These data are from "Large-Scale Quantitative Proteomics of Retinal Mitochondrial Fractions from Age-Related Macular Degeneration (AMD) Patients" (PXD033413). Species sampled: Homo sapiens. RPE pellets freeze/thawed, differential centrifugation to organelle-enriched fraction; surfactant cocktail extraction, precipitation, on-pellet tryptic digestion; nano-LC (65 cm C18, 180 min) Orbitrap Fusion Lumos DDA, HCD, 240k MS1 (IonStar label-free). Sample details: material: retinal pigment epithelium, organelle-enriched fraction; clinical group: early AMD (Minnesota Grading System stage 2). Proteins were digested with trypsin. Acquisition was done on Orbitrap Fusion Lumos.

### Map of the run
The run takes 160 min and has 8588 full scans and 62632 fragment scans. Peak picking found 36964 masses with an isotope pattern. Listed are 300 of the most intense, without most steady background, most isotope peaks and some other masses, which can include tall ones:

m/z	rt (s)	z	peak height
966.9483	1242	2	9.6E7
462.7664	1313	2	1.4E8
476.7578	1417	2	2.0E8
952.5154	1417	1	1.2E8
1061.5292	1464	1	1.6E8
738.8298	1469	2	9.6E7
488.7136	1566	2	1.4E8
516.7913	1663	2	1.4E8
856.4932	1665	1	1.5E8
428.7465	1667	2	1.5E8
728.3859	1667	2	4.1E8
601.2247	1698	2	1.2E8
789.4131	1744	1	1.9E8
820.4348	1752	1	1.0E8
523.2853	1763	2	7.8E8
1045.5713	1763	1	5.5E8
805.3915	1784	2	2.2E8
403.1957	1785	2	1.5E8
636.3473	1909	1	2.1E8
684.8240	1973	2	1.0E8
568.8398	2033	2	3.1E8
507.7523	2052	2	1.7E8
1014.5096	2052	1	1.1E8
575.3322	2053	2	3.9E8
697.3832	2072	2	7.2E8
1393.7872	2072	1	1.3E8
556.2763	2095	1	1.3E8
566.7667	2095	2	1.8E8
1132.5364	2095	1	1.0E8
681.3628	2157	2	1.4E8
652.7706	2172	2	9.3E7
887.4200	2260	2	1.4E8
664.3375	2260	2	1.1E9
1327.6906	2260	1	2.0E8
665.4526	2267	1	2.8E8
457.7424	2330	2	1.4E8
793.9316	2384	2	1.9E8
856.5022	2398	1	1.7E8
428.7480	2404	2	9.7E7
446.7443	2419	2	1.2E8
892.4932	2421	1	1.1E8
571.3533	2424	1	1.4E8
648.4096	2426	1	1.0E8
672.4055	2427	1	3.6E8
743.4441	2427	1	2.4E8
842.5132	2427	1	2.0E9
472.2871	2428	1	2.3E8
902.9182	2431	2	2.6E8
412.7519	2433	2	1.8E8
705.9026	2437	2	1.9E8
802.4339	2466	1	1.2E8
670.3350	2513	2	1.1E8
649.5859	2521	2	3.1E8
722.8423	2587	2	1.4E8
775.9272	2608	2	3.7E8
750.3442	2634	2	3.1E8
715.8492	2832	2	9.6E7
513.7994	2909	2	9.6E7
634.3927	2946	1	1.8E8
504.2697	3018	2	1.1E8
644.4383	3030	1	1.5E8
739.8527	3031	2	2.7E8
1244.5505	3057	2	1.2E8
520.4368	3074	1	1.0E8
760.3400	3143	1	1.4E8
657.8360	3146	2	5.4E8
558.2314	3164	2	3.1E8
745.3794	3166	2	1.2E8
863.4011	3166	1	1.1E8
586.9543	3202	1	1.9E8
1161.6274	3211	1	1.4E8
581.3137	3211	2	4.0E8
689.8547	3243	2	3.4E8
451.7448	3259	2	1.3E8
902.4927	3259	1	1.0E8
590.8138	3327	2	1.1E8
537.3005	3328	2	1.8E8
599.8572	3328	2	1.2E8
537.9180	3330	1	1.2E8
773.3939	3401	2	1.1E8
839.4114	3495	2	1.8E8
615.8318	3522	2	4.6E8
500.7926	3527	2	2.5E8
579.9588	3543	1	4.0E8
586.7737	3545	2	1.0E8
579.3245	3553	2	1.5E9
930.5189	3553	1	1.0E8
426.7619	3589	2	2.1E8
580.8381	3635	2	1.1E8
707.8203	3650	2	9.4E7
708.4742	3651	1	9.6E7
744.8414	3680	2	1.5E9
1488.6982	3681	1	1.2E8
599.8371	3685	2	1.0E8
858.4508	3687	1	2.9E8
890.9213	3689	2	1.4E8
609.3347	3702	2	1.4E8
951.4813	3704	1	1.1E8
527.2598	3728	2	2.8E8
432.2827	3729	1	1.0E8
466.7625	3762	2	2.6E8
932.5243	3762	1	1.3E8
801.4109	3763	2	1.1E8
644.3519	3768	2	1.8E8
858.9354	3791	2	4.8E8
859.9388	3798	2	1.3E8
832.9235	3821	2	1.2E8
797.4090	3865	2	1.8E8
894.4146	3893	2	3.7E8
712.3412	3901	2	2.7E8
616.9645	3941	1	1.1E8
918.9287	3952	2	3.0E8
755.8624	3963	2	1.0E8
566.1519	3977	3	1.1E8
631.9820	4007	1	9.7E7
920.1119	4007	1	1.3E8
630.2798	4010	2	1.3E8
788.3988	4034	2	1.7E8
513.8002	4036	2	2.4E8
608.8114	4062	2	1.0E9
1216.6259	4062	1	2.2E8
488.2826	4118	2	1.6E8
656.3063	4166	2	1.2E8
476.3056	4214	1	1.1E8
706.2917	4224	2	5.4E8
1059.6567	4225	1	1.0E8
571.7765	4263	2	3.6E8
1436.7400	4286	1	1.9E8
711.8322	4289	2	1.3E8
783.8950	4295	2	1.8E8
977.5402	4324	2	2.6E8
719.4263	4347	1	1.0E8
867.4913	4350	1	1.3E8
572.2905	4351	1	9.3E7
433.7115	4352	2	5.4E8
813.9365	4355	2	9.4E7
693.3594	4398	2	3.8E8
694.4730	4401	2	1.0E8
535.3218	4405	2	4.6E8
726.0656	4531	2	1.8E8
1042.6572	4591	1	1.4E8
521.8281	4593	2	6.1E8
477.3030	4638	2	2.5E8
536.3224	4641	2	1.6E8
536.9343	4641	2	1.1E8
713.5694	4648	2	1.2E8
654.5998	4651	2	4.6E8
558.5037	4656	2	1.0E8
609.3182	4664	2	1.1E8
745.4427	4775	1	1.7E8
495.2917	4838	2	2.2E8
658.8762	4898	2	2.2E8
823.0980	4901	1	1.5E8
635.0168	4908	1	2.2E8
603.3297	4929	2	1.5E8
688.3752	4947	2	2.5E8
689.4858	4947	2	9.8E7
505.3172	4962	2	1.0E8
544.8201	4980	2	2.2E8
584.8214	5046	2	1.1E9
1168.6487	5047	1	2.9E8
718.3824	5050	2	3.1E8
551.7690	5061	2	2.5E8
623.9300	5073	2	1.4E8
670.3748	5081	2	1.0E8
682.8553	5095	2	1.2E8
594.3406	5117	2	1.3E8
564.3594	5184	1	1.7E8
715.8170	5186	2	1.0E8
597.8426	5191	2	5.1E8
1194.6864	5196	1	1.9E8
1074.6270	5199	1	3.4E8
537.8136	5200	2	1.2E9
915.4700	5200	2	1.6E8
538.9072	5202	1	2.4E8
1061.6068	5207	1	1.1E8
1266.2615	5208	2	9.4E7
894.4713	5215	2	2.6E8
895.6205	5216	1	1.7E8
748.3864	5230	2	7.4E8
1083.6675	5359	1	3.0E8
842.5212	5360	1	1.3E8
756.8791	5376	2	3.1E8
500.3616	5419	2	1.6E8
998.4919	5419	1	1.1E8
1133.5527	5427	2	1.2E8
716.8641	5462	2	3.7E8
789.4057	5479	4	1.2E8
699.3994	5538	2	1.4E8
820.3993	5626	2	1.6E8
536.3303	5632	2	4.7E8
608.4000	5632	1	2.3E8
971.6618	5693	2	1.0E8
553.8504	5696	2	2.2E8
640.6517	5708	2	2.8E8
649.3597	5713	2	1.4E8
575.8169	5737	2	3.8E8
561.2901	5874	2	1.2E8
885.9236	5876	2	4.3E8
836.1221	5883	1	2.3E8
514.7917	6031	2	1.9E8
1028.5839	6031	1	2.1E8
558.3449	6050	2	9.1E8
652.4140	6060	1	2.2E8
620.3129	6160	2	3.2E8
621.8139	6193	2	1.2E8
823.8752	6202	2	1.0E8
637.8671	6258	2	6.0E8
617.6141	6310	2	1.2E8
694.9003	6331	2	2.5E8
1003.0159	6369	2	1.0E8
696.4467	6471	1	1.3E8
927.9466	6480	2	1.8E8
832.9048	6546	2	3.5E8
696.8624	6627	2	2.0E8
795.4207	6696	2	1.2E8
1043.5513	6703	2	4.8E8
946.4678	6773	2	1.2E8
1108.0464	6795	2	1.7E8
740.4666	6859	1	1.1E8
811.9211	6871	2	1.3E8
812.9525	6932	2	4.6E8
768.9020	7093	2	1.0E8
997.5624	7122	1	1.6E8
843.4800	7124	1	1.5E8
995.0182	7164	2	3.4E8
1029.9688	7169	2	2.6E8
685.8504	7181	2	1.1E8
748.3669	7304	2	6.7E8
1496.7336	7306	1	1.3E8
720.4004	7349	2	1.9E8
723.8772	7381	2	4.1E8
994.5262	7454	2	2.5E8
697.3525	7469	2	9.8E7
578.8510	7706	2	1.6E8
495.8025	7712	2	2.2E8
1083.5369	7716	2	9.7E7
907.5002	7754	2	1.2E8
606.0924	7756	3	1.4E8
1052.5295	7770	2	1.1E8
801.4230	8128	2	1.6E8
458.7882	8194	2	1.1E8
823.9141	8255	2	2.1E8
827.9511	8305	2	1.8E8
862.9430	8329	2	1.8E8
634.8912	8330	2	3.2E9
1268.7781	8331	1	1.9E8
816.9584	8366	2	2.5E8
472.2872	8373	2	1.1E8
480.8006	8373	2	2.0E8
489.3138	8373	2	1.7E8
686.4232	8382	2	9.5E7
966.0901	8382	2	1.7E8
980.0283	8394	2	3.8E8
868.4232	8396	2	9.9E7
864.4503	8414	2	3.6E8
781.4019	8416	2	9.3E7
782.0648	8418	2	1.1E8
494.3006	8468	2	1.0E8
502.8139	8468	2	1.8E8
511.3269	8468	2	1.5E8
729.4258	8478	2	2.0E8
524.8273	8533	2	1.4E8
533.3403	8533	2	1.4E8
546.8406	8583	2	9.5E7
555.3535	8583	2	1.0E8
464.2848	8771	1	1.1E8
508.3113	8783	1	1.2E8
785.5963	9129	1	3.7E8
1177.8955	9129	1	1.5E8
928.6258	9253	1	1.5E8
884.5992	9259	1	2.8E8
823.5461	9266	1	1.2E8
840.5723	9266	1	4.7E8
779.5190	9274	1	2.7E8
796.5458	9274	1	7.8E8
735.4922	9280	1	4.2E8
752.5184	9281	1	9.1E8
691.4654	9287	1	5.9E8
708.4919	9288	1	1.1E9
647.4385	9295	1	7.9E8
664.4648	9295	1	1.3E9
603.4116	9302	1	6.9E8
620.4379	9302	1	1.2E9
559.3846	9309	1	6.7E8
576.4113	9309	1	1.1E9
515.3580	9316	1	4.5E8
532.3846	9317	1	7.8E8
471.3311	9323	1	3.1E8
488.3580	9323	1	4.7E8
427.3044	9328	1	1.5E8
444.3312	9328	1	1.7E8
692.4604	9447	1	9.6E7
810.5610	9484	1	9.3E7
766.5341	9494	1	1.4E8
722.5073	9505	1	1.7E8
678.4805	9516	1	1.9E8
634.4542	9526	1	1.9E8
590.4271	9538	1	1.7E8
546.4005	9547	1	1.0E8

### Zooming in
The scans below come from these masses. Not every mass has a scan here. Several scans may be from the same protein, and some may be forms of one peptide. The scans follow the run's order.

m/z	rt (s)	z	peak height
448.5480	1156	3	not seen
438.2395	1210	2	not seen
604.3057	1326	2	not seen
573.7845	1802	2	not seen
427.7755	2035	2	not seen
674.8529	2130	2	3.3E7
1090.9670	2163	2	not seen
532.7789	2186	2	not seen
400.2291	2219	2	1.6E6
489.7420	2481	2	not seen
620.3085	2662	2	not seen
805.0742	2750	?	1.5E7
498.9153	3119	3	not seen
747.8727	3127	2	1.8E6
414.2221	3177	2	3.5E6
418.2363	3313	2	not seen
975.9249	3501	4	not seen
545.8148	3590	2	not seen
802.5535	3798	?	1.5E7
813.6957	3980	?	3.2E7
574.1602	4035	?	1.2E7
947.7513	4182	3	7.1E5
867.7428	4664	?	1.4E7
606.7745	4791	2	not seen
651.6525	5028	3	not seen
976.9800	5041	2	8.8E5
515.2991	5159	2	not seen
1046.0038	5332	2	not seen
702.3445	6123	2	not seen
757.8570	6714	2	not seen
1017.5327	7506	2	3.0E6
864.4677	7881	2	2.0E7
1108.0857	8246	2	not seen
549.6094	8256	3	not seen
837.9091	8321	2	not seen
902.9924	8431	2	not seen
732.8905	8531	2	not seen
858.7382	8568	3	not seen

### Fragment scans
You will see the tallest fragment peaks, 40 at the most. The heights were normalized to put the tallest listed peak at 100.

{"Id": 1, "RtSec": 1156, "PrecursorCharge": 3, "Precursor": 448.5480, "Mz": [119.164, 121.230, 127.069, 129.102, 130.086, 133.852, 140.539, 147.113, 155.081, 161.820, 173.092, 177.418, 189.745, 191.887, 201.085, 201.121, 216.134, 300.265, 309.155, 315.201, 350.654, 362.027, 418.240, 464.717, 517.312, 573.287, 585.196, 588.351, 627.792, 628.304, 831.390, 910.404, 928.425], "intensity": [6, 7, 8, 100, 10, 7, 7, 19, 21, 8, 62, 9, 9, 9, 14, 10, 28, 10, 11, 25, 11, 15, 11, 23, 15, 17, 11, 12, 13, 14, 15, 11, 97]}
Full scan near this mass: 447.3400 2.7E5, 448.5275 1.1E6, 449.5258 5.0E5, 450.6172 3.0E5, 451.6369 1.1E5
Possible identities:
* AESKPEEEEPAK (confidence 90%)
Protein: Sodium/potassium/calcium exchanger 1 (SLC24A1, O60721)
Ion assignments:
147.113	y1
315.201	y3
573.287	y5
928.425	y8
464.717	y8++
201.085	b2
129.102	y1-H2O
130.086	y1-NH3
201.121	y2-NH3
910.404	y8-H2O
627.792	y11-H2O++
173.092	a2
216.134	internal SK

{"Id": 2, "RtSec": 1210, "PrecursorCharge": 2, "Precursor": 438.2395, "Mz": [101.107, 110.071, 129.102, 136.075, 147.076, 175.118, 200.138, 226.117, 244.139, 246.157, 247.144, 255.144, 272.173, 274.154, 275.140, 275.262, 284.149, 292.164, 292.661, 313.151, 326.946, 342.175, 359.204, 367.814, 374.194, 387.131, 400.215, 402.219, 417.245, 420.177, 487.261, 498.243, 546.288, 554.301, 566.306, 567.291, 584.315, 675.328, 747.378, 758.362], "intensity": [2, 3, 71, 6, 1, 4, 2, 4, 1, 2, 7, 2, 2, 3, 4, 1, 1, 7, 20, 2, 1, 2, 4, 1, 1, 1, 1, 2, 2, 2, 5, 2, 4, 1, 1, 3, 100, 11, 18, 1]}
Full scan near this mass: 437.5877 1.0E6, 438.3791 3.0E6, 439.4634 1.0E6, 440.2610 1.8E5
Possible identities:
* KYPQSPR (confidence 99%)
Protein: Aspartyl/asparaginyl beta-hydroxylase (ASPH, Q12797)
Ion assignments:
175.118	y1
272.173	y2
359.204	y3
487.261	y4
244.139	y4++
584.315	y5
292.661	y5++
747.378	y6
374.194	y6++
292.164	b2
255.144	y2-NH3
342.175	y3-NH3
566.306	y5-H2O
567.291	y5-NH3
284.149	y5-NH3++
274.154	b2-H2O
275.140	b2-NH3
101.107	a1
226.117	internal PQ
313.151	internal PQS
136.075	imm(Y)

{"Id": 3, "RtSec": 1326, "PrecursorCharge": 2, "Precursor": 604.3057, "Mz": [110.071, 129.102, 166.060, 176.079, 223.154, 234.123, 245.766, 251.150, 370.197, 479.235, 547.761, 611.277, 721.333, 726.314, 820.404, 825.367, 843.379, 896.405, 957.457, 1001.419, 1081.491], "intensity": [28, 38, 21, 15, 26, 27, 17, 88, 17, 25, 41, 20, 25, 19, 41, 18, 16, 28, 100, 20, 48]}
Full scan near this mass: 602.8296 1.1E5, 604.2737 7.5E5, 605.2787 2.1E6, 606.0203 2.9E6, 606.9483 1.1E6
Possible identities:
* LHHVDESVGSK (confidence 90%)
Protein: Mineralization regulator ANKH (ANKH, Q9HCJ1)
Ion assignments:
721.333	y7
820.404	y8
957.457	y9
479.235	y9++
547.761	y10++
251.150	b2
129.102	y1-H2O
370.197	b3-H2O
223.154	a2
110.071	imm(H)

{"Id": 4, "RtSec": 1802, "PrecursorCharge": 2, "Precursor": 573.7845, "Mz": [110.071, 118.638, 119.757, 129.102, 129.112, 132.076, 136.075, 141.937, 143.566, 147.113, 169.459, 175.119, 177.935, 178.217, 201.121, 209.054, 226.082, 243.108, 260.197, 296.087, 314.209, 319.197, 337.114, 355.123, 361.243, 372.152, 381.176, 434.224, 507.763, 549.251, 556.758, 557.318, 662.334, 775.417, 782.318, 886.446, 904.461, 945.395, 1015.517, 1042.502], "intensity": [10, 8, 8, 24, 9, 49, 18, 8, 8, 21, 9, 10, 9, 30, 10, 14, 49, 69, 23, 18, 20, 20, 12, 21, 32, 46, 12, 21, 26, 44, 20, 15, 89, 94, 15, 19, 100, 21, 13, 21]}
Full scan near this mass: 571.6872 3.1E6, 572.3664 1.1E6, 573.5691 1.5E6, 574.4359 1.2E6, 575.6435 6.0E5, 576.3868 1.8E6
Possible identities:
* NQEILDDTAK (confidence 99%)
Protein: Transport and Golgi organization protein 1 homolog (MIA3, Q5JRA6)
Ion assignments:
147.113	y1
319.197	y3
434.224	y4
549.251	y5
662.334	y6
775.417	y7
904.461	y8
243.108	b2
372.152	b3
129.102	y1-H2O
201.121	y2-NH3
886.446	y8-H2O
507.763	y9-H2O++
226.082	b2-NH3
355.123	b3-NH3

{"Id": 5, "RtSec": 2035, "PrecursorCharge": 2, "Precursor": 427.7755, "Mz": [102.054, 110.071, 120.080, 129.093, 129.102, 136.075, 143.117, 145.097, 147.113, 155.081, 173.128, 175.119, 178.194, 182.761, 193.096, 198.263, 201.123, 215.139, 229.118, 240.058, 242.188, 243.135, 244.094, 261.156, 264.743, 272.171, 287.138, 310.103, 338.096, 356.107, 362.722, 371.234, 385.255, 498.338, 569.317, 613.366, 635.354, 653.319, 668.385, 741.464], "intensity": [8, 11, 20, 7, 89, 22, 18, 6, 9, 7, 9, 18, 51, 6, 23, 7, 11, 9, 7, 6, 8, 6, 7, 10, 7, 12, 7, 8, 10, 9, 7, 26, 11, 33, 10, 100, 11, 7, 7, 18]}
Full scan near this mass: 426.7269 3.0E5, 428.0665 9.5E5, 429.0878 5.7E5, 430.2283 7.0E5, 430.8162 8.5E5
Possible identities:
* IKDLLPR (confidence 70%)
* IKDILPR (confidence 30%)
Protein: Splicing factor 3B subunit 1 (SF3B1, O75533) (or a close relative)
Ion assignments, assuming the first:
175.119	y1
272.171	y2
385.255	y3
498.338	y4
613.366	y5
741.464	y6
371.234	y6++
242.188	b2
362.722	y6-NH3++

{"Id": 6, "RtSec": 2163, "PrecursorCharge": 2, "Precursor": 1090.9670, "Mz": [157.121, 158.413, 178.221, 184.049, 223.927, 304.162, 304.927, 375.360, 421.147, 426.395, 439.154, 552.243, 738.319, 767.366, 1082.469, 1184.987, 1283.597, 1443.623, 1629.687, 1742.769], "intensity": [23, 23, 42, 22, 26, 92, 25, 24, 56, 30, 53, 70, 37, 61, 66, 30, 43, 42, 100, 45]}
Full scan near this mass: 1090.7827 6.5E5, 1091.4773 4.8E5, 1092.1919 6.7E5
Possible identities:
* EDGHLWC(+57.02)ATTQDYGKDER (confidence 90%)
Protein: C-type mannose receptor 2 (MRC2, Q9UBG0)
Ion assignments:
304.162	y2
767.366	y6
1283.597	y11
1443.623	y12
1629.687	y13
1742.769	y14
439.154	b4
552.243	b5
738.319	b6
421.147	b4-H2O
1082.469	p-NH3++

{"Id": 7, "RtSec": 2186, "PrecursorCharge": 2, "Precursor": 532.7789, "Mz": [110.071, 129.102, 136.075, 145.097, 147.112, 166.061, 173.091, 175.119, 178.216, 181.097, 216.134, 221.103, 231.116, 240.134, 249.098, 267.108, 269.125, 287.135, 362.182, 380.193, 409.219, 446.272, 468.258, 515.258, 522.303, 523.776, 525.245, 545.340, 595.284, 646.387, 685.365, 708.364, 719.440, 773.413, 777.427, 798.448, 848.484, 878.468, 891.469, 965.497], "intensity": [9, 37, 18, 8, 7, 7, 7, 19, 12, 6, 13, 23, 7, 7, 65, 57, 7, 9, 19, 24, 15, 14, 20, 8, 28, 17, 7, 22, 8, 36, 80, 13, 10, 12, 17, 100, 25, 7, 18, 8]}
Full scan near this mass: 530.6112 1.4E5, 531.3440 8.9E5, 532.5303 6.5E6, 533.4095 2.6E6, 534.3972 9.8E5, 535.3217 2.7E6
Possible identities:
* EHLYLYAR (confidence 99%)
Protein: Retinal-specific phospholipid-transporting ATPase ABCA4 (ABCA4, P78363)
Ion assignments:
175.119	y1
409.219	y3
522.303	y4
685.365	y5
798.448	y6
468.258	y7++
267.108	b2
380.193	b3
249.098	b2-H2O
362.182	b3-H2O
525.245	b4-H2O
523.776	p-H2O++
110.071	imm(H)
136.075	imm(Y)
Probably mixed in: ATNMTVSAIR (2+), giving b2 173.091, b3 287.135, y4 446.272, y5 545.340, y6 646.387, y7 777.427, y8 891.469

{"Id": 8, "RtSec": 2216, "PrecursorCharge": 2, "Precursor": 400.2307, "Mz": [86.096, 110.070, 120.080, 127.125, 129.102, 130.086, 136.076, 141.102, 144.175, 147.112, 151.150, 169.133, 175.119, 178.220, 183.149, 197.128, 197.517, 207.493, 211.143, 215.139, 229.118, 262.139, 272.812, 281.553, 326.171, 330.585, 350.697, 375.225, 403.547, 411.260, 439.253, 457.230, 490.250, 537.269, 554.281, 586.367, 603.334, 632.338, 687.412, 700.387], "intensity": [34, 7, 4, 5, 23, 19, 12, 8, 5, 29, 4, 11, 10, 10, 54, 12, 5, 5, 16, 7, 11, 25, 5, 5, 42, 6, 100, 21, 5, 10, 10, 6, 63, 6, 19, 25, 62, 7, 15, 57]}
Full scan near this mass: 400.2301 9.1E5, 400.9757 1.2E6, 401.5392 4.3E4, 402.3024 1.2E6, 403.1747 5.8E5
Possible identities:
* VPIDIDK (confidence 99%)
Protein: Nucleobindin-2 (NUCB2, P80303)
Ion assignments:
147.112	y1
262.139	y2
375.225	y3
490.250	y4
603.334	y5
700.387	y6
350.697	y6++
197.128	b2
129.102	y1-H2O
130.086	y1-NH3
169.133	a2
183.149	internal PI-CO
211.143	internal PI
229.118	internal ID
326.171	internal PID
439.253	internal PIDI
457.230	internal IDID
554.281	internal PIDID
86.096	imm(L/I)

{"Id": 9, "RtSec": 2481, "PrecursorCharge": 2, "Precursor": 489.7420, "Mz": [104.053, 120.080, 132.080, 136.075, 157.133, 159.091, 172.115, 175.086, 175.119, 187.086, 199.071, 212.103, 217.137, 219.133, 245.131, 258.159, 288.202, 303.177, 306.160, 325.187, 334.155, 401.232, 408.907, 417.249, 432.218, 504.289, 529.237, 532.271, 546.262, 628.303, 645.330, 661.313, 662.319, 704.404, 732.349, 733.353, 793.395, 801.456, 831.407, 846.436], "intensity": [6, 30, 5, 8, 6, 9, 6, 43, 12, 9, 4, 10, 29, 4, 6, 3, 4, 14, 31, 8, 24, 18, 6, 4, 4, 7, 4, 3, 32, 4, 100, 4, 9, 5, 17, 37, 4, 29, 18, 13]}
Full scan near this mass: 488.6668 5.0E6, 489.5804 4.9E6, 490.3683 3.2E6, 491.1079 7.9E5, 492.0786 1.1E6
Possible identities:
* FWVNEQR (confidence 99%)
Protein: Retinal-specific phospholipid-transporting ATPase ABCA4 (ABCA4, P78363)
Ion assignments:
175.119	y1
303.177	y2
432.218	y3
546.262	y4
645.330	y5
831.407	y6
334.155	b2
529.237	y4-NH3
628.303	y5-NH3
306.160	a2
120.080	imm(F)
159.091	imm(W)

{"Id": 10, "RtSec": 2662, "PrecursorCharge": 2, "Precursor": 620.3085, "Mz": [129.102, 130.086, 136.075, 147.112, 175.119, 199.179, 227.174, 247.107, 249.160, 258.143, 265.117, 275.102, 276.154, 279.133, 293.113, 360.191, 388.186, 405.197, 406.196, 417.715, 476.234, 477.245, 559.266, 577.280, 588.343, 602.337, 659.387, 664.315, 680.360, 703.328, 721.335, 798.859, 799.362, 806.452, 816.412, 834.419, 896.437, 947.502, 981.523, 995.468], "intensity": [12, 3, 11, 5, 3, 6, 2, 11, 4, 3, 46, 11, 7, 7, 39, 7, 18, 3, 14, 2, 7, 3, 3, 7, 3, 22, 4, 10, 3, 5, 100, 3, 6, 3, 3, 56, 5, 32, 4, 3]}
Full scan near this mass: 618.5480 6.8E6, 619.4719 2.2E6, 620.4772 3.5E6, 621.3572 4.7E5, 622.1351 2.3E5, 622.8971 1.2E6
Possible identities:
* EYLLGSTAEEK (confidence 99%)
Protein: Eukaryotic translation elongation factor 1 epsilon-1 (EEF1E1, O43324)
Ion assignments:
147.112	y1
276.154	y2
405.197	y3
476.234	y4
577.280	y5
664.315	y6
721.335	y7
834.419	y8
417.715	y8++
947.502	y9
293.113	b2
406.196	b3
129.102	y1-H2O
130.086	y1-NH3
258.143	y2-H2O
559.266	y5-H2O
703.328	y7-H2O
816.412	y8-H2O
275.102	b2-H2O
388.186	b3-H2O
265.117	a2
199.179	internal LL-CO
227.174	internal LL
136.075	imm(Y)

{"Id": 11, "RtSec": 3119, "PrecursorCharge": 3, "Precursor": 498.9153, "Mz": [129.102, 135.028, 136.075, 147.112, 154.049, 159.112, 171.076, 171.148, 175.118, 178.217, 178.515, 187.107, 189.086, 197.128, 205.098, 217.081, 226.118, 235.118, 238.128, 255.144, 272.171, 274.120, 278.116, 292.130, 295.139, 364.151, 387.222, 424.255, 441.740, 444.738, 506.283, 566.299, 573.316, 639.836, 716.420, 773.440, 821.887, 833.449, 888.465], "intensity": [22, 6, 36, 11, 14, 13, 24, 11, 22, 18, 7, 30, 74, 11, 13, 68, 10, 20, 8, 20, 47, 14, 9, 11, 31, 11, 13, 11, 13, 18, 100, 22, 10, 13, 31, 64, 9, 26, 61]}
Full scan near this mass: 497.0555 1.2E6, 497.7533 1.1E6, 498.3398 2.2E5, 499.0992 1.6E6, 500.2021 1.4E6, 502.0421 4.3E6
Possible identities:
* SEFGSVDGPLPHPR (confidence 99%)
Protein: Transport and Golgi organization protein 1 homolog (MIA3, Q5JRA6)
Ion assignments:
175.118	y1
272.171	y2
506.283	y4
716.420	y6
773.440	y7
387.222	y7++
888.465	y8
444.738	y8++
566.299	y11++
639.836	y12++
217.081	b2
364.151	b3
255.144	y2-NH3
189.086	a2
159.112	internal SV-CO
187.107	internal SV
205.098	internal FG
235.118	internal PH
274.120	internal FGS-H2O
292.130	internal FGS

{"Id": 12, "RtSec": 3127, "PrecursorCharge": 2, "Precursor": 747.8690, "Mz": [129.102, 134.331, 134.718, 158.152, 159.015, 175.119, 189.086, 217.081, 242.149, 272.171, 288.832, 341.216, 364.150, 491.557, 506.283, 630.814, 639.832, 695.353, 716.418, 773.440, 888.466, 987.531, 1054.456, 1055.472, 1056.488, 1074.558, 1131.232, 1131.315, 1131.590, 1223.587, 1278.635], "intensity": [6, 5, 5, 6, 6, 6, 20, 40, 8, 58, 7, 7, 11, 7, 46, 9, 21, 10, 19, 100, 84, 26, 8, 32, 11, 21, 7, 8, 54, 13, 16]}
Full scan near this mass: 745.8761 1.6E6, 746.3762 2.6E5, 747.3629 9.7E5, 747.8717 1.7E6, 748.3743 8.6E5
Same neutral mass as scan 11, in a different charge state and at about the same time. The peaks in common include that scan's b3, y1, y2, y4, y6, y7, y8 and y12++.
Possible identities:
* SEFGSVDGPLPHPR (confidence 99%)
Protein: Transport and Golgi organization protein 1 homolog (MIA3, Q5JRA6)
Ion assignments:
175.119	y1
272.171	y2
506.283	y4
716.418	y6
773.440	y7
888.466	y8
987.531	y9
1074.558	y10
1131.590	y11
639.832	y12++
217.081	b2
364.150	b3
695.353	y13-H2O++
189.086	a2

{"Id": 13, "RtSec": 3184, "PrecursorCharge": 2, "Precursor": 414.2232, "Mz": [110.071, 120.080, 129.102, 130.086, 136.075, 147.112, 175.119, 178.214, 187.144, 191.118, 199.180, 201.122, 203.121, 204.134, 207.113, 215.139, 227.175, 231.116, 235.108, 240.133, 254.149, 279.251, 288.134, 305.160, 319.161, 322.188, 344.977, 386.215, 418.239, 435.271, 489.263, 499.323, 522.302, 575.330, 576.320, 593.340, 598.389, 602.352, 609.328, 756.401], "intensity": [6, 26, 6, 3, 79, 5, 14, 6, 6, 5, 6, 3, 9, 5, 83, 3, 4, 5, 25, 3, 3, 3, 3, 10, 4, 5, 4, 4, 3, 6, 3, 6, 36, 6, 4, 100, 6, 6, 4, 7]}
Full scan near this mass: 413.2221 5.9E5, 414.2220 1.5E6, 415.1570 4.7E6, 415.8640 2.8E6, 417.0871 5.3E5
Possible identities:
* AYASLFR (confidence 99%)
Protein: Retinal-specific phospholipid-transporting ATPase ABCA4 (ABCA4, P78363)
Ion assignments:
175.119	y1
322.188	y2
435.271	y3
522.302	y4
593.340	y5
756.401	y6
235.108	b2
305.160	y2-NH3
575.330	y5-H2O
288.134	b3-H2O
207.113	a2
201.122	internal SL
120.080	imm(F)
136.075	imm(Y)

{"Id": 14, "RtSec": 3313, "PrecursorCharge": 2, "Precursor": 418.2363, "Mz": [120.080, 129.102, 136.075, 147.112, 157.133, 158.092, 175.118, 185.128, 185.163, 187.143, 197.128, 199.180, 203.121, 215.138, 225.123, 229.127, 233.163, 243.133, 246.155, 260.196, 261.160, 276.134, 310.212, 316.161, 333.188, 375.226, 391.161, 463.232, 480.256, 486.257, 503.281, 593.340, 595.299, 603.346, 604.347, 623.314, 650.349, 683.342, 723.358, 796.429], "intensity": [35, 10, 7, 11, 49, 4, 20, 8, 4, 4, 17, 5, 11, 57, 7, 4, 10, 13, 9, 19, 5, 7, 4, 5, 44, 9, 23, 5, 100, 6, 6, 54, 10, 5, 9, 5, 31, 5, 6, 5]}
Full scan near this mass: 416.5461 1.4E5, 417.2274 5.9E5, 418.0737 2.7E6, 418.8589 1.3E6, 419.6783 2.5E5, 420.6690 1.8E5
Possible identities:
* ELIFSAR (confidence 99%)
Protein: Methylglutaconyl-CoA hydratase, mitochondrial (AUH, Q13825)
Ion assignments:
175.118	y1
246.155	y2
333.188	y3
480.256	y4
593.340	y5
243.133	b2
503.281	b4
158.092	y1-NH3
229.127	y2-NH3
316.161	y3-NH3
463.232	y4-NH3
225.123	b2-H2O
215.138	a2
233.163	internal IF-CO
261.160	internal IF
120.080	imm(F)

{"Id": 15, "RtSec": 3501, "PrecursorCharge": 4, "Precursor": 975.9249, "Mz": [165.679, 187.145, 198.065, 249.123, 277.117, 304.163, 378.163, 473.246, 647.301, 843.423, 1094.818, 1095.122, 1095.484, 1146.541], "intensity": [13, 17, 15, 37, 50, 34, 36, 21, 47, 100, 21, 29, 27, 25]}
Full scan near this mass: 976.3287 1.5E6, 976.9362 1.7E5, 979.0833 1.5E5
Possible identities:
* FETLEPEVSHEETEHSYHVEETDSSEPVVEDER (confidence 60%)
Protein: a variant or close relative of Aspartyl/asparaginyl beta-hydroxylase (ASPH, Q12797), if the peptide is right
Ion assignments:
304.163	y2
647.301	y5
843.423	y7
1146.541	y10
277.117	b2
378.163	b3
473.246	b4-H2O
249.123	a2

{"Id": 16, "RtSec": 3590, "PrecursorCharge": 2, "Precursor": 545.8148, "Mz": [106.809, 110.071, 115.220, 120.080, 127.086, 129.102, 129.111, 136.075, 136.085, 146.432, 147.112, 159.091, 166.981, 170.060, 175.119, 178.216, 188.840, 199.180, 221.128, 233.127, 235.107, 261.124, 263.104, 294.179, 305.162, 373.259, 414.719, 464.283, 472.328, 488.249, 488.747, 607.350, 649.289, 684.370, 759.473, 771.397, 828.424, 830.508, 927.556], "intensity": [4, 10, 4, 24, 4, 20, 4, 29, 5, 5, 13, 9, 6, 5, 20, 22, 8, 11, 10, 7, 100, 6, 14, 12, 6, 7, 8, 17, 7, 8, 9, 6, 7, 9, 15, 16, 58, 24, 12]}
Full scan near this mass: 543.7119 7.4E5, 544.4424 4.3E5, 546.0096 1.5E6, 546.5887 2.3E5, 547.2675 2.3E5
Possible identities:
* YPASSLVVVR (confidence 99%)
Protein: Transmembrane protein 59 (TMEM59, Q9BXS4)
Ion assignments:
175.119	y1
373.259	y3
472.328	y4
759.473	y7
830.508	y8
927.556	y9
464.283	y9++
261.124	b2
233.127	a2
136.075	imm(Y)

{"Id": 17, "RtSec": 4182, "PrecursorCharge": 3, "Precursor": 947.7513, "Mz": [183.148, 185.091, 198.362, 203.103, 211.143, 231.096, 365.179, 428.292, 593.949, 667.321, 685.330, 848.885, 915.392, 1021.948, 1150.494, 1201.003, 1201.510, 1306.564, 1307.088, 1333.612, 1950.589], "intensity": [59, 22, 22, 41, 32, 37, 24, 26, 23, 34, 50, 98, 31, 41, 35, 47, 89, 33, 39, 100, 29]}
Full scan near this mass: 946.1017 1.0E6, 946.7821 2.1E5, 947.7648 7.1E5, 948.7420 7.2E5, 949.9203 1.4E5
Possible identities:
* TEPLTEETEDPEHPEGIHDSFFER (confidence 90%)
Protein: Retinal-specific phospholipid-transporting ATPase ABCA4 (ABCA4, P78363)
Ion assignments:
685.330	y5
1333.612	y11
667.321	y11++
848.885	y14++
1150.494	y19++
1201.003	y20++
231.096	b2
203.103	a2
183.148	internal PL-CO
211.143	internal PL
1201.510	y20++ 13C

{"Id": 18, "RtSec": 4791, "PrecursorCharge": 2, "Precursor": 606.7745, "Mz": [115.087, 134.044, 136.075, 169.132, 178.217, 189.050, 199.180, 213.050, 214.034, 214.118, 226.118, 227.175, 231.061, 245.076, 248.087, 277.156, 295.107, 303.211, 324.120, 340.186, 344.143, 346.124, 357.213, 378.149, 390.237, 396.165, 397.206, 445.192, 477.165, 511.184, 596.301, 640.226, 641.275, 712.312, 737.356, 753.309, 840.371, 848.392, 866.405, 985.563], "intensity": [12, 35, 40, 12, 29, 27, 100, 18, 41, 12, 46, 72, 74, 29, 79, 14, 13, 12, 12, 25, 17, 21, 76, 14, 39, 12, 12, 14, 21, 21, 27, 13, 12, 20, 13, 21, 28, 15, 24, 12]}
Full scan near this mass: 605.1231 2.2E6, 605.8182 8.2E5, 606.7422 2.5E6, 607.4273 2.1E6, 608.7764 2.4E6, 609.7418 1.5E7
Possible identities:
* ILYMTDEVND (confidence 99%)
Protein: Cytochrome c oxidase subunit 2 (MT-CO2, P00403)
Ion assignments:
134.044	y1
248.087	y2
227.175	b2
390.237	b3
737.356	b6
231.061	y2-NH3
848.392	b7-H2O
199.180	a2
214.118	internal VN
245.076	internal DE
277.156	internal LY
344.143	internal DEV
346.124	internal TDE
445.192	internal TDEV
477.165	internal MTDE
511.184	internal YMTD
136.075	imm(Y)

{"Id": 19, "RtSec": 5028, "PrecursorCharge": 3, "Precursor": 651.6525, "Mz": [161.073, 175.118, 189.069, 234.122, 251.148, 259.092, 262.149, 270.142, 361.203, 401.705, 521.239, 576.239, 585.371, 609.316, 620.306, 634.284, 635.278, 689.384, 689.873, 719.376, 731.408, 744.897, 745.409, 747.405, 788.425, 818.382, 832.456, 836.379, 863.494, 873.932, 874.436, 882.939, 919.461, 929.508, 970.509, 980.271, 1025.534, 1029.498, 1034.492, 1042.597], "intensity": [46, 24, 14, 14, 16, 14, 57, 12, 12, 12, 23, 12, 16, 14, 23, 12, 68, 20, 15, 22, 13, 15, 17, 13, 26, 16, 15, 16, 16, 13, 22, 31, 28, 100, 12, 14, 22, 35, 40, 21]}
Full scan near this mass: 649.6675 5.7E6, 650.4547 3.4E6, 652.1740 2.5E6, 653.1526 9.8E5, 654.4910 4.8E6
Possible identities:
* GMEEEPTHLPLVVC(+57.02)VDK (confidence 99%)
Protein: ATP-binding cassette sub-family A member 2 (ABCA2, Q9BZC7)
Ion assignments:
361.203	y3
521.239	y4
620.306	y5
719.376	y6
832.456	y7
929.508	y8
1042.597	y9
689.384	y12++
882.939	y15++
189.069	b2
744.897	y13-H2O++
873.932	y15-H2O++
874.436	y15-NH3++
161.073	a2
251.148	internal HL
259.092	internal EE

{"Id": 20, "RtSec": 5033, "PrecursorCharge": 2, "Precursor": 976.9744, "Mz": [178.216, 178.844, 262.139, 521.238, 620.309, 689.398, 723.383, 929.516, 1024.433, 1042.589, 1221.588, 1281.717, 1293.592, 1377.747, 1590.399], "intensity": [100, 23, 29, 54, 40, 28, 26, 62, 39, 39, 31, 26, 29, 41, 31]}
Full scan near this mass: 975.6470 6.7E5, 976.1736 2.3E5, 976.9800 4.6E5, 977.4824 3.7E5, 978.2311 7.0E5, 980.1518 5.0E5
The same neutral mass as scan 19, at another charge and at about the same time. Shared peaks include that scan's y4, y5, y8 and y9.
Possible identities:
* GMEEEPTHLPLVVC(+57.02)VDK (confidence 90%)
Protein: ATP-binding cassette sub-family A member 2 (ABCA2, Q9BZC7)
Ion assignments:
262.139	y2
521.238	y4
620.309	y5
929.516	y8
1042.589	y9
1377.747	y12
1024.433	b9

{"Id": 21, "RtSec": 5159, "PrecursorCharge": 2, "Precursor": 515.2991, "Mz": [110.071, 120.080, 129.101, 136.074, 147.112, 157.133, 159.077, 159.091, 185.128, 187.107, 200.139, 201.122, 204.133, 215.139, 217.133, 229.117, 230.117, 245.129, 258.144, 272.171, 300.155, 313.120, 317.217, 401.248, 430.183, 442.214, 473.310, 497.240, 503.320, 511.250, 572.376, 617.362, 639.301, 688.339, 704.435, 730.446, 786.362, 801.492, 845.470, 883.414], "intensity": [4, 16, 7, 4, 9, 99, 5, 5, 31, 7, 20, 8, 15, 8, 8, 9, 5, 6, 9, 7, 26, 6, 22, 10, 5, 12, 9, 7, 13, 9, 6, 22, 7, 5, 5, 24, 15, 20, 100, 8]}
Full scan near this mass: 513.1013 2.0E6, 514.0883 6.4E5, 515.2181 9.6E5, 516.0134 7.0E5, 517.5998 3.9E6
Possible identities:
* ALDLNSVLGK (confidence 99%)
Protein: Aminoacyl tRNA synthase complex-interacting multifunctional protein 2 (AIMP2, Q13155)
Ion assignments:
147.112	y1
204.133	y2
317.217	y3
503.320	y5
617.362	y6
730.446	y7
845.470	y8
185.128	b2
300.155	b3
129.101	y1-H2O
187.107	y2-NH3
157.133	a2
201.122	internal LD-CO
229.117	internal LD

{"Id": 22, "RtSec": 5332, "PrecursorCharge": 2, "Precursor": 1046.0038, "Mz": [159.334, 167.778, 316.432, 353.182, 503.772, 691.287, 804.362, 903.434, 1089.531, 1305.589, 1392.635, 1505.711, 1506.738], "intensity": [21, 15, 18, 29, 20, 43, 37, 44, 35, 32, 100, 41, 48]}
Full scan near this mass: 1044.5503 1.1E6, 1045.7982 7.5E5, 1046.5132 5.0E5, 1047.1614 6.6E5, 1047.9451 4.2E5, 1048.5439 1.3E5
Possible identities:
* ELQSQISDTSVVLSMD(-18.01)NSR (confidence 25%)
* ELQSQISDTSVVLSMDNS(-18.01)R (confidence 5%)
* ELQSQISDTSVVLS(-18.01)MDNSR (confidence 5%)
Protein: Keratin, type II cytoskeletal 8 (KRT8, P05787) (or a close relative), if the peptide is right
Ion assignments, assuming the first:
691.287	y6
804.362	y7
903.434	y8
1089.531	y10
1305.589	y12
1392.635	y13
1505.711	y14
353.182	b3-H2O

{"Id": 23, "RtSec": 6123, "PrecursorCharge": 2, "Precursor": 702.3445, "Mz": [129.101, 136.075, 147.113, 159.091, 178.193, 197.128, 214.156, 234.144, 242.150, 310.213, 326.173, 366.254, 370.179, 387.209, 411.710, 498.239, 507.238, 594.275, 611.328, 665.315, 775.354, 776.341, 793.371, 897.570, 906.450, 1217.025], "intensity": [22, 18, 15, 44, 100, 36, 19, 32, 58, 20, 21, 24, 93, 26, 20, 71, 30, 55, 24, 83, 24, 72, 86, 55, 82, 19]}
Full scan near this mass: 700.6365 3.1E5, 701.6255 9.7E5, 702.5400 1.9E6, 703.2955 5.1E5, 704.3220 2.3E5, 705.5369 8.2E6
Possible identities:
* C(+39.99)LLQIQASSGESK (confidence 70%)
Protein: Mitochondrial carnitine/acylcarnitine carrier protein (SLC25A20, O43772), if the peptide is right
Ion assignments:
147.113	y1
234.144	y2
507.238	y5
594.275	y6
665.315	y7
793.371	y8
906.450	y9
370.179	b3
498.239	b4
611.328	b5
129.101	y1-H2O
775.354	y8-H2O
776.341	y8-NH3
214.156	internal LQ-CO
242.150	internal LQ

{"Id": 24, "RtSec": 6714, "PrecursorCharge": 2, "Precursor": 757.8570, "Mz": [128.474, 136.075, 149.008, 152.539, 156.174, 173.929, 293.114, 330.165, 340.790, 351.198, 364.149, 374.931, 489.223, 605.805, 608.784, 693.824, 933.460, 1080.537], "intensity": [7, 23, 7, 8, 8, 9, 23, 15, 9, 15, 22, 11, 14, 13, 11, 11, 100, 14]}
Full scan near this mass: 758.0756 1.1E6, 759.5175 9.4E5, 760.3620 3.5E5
Possible identities:
* YEAAFPFLSPC(+57.02)GR (confidence 90%)
Protein: UPF0598 protein C8orf82 (C8orf82, Q6P1X6)
Ion assignments:
489.223	y4
933.460	y8
1080.537	y9
293.114	b2
364.149	b3
136.075	imm(Y)

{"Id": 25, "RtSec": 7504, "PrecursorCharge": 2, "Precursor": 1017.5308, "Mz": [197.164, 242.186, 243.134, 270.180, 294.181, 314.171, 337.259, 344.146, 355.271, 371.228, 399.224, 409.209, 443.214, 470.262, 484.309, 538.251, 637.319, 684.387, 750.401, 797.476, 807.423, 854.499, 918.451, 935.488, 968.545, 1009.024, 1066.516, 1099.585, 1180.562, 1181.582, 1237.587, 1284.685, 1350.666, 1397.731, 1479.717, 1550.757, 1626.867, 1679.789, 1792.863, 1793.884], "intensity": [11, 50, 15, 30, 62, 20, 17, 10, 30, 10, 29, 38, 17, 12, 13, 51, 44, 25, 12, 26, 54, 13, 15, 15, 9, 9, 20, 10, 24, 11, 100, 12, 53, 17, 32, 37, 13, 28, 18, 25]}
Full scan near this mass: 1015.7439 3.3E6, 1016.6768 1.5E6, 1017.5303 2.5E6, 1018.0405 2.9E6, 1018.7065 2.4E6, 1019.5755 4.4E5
Possible identities:
* LKLEAELGNMQGLVEDFK (confidence 99%)
Protein: Keratin, type II cytoskeletal 8 (KRT8, P05787) (or a close relative)
Ion assignments:
294.181	y2
409.209	y3
538.251	y4
637.319	y5
750.401	y6
807.423	y7
935.488	y8
1066.516	y9
1180.562	y10
1237.587	y11
1350.666	y12
1479.717	y13
1550.757	y14
1679.789	y15
1792.863	y16
242.186	b2
355.271	b3
484.309	b4
684.387	b6
797.476	b7
854.499	b8
968.545	b9
1099.585	b10
1397.731	b13
918.451	y8-NH3
337.259	b3-H2O
1009.024	p-NH3++
243.134	internal LE
270.180	internal GLV
314.171	internal LEA
344.146	internal VED
371.228	internal KLE
399.224	internal GLVE
443.214	internal LEAE

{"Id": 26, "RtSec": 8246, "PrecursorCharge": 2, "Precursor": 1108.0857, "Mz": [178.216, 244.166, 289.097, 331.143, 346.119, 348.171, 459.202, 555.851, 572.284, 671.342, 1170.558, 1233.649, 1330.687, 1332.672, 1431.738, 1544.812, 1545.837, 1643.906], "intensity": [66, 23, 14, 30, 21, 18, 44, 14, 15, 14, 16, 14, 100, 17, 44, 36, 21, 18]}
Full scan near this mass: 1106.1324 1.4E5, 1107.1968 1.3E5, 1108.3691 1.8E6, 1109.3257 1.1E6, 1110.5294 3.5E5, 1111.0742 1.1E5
Possible identities:
* LGC(+57.02)QIVLTPELEGAEFTLPK (confidence 90%)
Protein: Ferredoxin-2, mitochondrial (FDX2, Q6P4F2)
Ion assignments:
244.166	y2
1233.649	y11
1330.687	y12
1431.738	y13
1544.812	y14
1643.906	y15
331.143	b3
459.202	b4
572.284	b5
289.097	internal C(+57.02)Q
346.119	internal GC(+57.02)Q

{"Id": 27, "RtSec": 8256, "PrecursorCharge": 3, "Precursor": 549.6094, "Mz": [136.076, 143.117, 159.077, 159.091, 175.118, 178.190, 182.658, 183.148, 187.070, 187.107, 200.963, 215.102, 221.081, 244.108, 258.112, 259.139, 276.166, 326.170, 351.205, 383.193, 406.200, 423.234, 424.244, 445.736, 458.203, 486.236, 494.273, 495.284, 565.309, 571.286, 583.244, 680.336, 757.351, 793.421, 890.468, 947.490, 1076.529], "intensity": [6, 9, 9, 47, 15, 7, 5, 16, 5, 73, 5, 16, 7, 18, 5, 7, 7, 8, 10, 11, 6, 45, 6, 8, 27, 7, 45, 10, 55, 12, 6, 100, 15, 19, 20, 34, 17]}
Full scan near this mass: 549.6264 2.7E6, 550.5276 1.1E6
Possible identities:
* DVWGIEGPIDAAFTR (confidence 99%)
Protein: Vitronectin (VTN, P04004)
Ion assignments:
175.118	y1
276.166	y2
423.234	y3
494.273	y4
565.309	y5
680.336	y6
793.421	y7
890.468	y8
445.736	y8++
947.490	y9
1076.529	y10
215.102	b2
458.203	b4
571.286	b5
757.351	b7
259.139	y2-NH3
187.107	a2
159.077	internal EG-CO
187.070	internal EG
244.108	internal WG
326.170	internal PID
383.193	internal GPID
486.236	internal WGIE
159.091	imm(W)

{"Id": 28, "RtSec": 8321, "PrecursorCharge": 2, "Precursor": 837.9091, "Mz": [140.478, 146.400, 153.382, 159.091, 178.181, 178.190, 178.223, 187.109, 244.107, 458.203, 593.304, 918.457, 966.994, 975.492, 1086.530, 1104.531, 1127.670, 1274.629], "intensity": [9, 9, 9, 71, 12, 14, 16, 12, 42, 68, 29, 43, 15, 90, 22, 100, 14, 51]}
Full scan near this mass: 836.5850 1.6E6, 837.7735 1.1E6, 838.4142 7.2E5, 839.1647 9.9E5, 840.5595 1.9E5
Possible identities:
* DVWGIEGPIDAAFT(+27.99)R (confidence 35%)
Protein: Vitronectin (VTN, P04004), if the peptide is right
Ion assignments:
593.304	y5
918.457	y8
975.492	y9
1104.531	y10
1274.629	y12
458.203	b4
1086.530	y10-H2O
187.109	a2
244.107	internal WG
159.091	imm(W)

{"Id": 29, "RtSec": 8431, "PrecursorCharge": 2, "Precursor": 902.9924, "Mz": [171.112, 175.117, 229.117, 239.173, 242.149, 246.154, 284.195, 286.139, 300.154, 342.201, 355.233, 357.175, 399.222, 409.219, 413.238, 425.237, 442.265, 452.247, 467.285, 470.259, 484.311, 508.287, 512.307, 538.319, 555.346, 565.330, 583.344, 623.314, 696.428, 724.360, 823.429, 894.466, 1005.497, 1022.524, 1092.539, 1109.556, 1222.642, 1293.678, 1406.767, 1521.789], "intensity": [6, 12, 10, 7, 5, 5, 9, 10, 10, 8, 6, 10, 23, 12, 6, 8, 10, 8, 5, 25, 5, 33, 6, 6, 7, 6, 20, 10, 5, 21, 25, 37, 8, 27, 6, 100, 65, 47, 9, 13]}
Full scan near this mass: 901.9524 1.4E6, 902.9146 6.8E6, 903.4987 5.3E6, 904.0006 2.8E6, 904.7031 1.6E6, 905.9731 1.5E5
Possible identities:
* GLIDLALSQAVTDVYAR (confidence 99%)
Protein: Retinal-specific phospholipid-transporting ATPase ABCA4 (ABCA4, P78363)
Ion assignments:
175.117	y1
246.154	y2
409.219	y3
508.287	y4
623.314	y5
724.360	y6
823.429	y7
894.466	y8
1022.524	y9
1109.556	y10
1222.642	y11
1293.678	y12
1406.767	y13
1521.789	y14
171.112	b2
284.195	b3
399.222	b4
512.307	b5
583.344	b6
696.428	b7
1005.497	y9-NH3
1092.539	y10-NH3
565.330	b6-H2O
484.311	a5
555.346	a6
229.117	internal ID
300.154	internal DLA
342.201	internal LID
413.238	internal IDLA

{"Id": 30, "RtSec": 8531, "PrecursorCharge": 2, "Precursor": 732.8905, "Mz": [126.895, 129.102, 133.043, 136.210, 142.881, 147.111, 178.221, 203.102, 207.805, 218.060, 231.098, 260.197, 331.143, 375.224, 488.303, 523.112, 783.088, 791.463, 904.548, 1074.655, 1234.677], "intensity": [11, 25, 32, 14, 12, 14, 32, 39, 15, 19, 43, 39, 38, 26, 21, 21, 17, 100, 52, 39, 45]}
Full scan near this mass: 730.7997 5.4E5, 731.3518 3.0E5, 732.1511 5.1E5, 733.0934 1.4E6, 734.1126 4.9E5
Possible identities:
* TEC(+57.02)GLLGFVLDLK (confidence 99%)
Protein: Plasma membrane calcium-transporting ATPase 2 (ATP2B2, Q01814)
Ion assignments:
147.111	y1
260.197	y2
375.224	y3
488.303	y4
791.463	y7
904.548	y8
1074.655	y10
1234.677	y11
231.098	b2
129.102	y1-H2O
203.102	a2
218.060	internal C(+57.02)G
331.143	internal C(+57.02)GL
133.043	imm(C(cam))

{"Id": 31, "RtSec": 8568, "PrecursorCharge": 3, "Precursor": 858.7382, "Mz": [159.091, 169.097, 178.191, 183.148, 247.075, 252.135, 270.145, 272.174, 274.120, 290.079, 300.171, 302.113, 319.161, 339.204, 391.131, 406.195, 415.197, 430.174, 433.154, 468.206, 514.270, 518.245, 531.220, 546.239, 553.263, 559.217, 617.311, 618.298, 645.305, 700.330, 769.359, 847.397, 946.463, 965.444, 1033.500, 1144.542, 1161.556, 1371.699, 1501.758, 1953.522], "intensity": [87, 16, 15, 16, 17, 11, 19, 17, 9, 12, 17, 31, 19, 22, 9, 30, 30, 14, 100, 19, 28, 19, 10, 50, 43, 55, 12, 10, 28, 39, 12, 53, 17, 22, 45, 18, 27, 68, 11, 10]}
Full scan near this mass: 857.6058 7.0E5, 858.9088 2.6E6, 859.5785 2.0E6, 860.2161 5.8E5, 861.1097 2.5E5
Possible identities:
* MDWLVPATC(+57.02)EPIQSVFFFSGDK (confidence 99%)
Protein: Vitronectin (VTN, P04004)
Ion assignments:
319.161	y3
406.195	y4
553.263	y5
700.330	y6
847.397	y7
946.463	y8
1033.500	y9
1161.556	y10
1371.699	y12
247.075	b2
433.154	b3
546.239	b4
645.305	b5
415.197	y7-H2O++
1144.542	y10-NH3
518.245	a4
617.311	a5
169.097	internal PA
252.135	internal PAT-H2O
270.145	internal PAT
272.174	internal WL-CO
274.120	internal DW-CO
290.079	internal C(+57.02)E
300.171	internal WL
302.113	internal DW
339.204	internal PIQ
391.131	internal TC(+57.02)E
430.174	internal PATC(+57.02)
559.217	internal PATC(+57.02)E
159.091	imm(W)

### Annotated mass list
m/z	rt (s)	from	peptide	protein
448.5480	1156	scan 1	AESKPEEEEPAK	SLC24A1
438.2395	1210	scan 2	KYPQSPR	ASPH
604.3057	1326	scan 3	LHHVDESVGSK	ANKH
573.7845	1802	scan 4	NQEILDDTAK	MIA3
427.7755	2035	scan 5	IKDLLPR (I or L uncertain)	SF3B1 (or a close relative)
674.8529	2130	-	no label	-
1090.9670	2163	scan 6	EDGHLWC(+57.02)ATTQDYGKDER	MRC2
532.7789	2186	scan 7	EHLYLYAR	ABCA4
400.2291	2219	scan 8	VPIDIDK	NUCB2
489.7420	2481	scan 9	FWVNEQR	ABCA4
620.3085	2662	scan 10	EYLLGSTAEEK	EEF1E1
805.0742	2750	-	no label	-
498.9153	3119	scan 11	SEFGSVDGPLPHPR	MIA3
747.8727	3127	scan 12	SEFGSVDGPLPHPR	MIA3
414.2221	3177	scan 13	AYASLFR	ABCA4
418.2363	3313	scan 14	ELIFSAR	AUH
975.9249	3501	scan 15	FETLEPEVSHEETEHSYHVEETDSSEPVVEDER (uncertain)	a variant or close relative of ASPH, if the peptide is right
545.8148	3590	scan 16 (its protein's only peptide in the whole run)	YPASSLVVVR	TMEM59 (rests on one peptide)
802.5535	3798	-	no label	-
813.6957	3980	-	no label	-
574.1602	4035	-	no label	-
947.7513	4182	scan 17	TEPLTEETEDPEHPEGIHDSFFER	ABCA4
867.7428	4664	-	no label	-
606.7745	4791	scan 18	ILYMTDEVND	MT-CO2
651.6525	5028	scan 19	GMEEEPTHLPLVVC(+57.02)VDK	ABCA2
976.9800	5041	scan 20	GMEEEPTHLPLVVC(+57.02)VDK	ABCA2
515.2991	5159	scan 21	ALDLNSVLGK	AIMP2
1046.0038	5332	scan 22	ELQSQISDTSVVLSMD(-18.01)NSR (only a guess)	KRT8 (or a close relative), if the peptide is right
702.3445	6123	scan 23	C(+39.99)LLQIQASSGESK (uncertain)	SLC25A20, if the peptide is right
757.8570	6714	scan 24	YEAAFPFLSPC(+57.02)GR	C8orf82
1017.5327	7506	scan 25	LKLEAELGNMQGLVEDFK	KRT8 (or a close relative)
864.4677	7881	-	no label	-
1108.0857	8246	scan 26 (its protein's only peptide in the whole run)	LGC(+57.02)QIVLTPELEGAEFTLPK	FDX2 (rests on one peptide)
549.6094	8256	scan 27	DVWGIEGPIDAAFTR	VTN
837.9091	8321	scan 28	DVWGIEGPIDAAFT(+27.99)R (only a guess)	VTN, if the peptide is right
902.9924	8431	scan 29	GLIDLALSQAVTDVYAR	ABCA4
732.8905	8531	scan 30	TEC(+57.02)GLLGFVLDLK	ATP2B2
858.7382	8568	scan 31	MDWLVPATC(+57.02)EPIQSVFFFSGDK	VTN

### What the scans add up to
- Scans 4, 11 and 12: 2 peptides of Transport and Golgi organization protein 1 homolog (MIA3, Q5JRA6). These scans cover residues 1275-1284 and 1702-1715 of its 1907 residues.
- Scans 7, 9, 13, 17 and 29: 5 peptides of Retinal-specific phospholipid-transporting ATPase ABCA4 (ABCA4, P78363). These scans cover residues 897-920, 1242-1248, 1550-1556, 1844-1860 and 2031-2038 of its 2273 residues.
- Scans 27 and 31: 2 peptides of Vitronectin (VTN, P04004). These scans cover residues 198-212 and 422-443 of its 478 residues. Scan 28 may belong here too.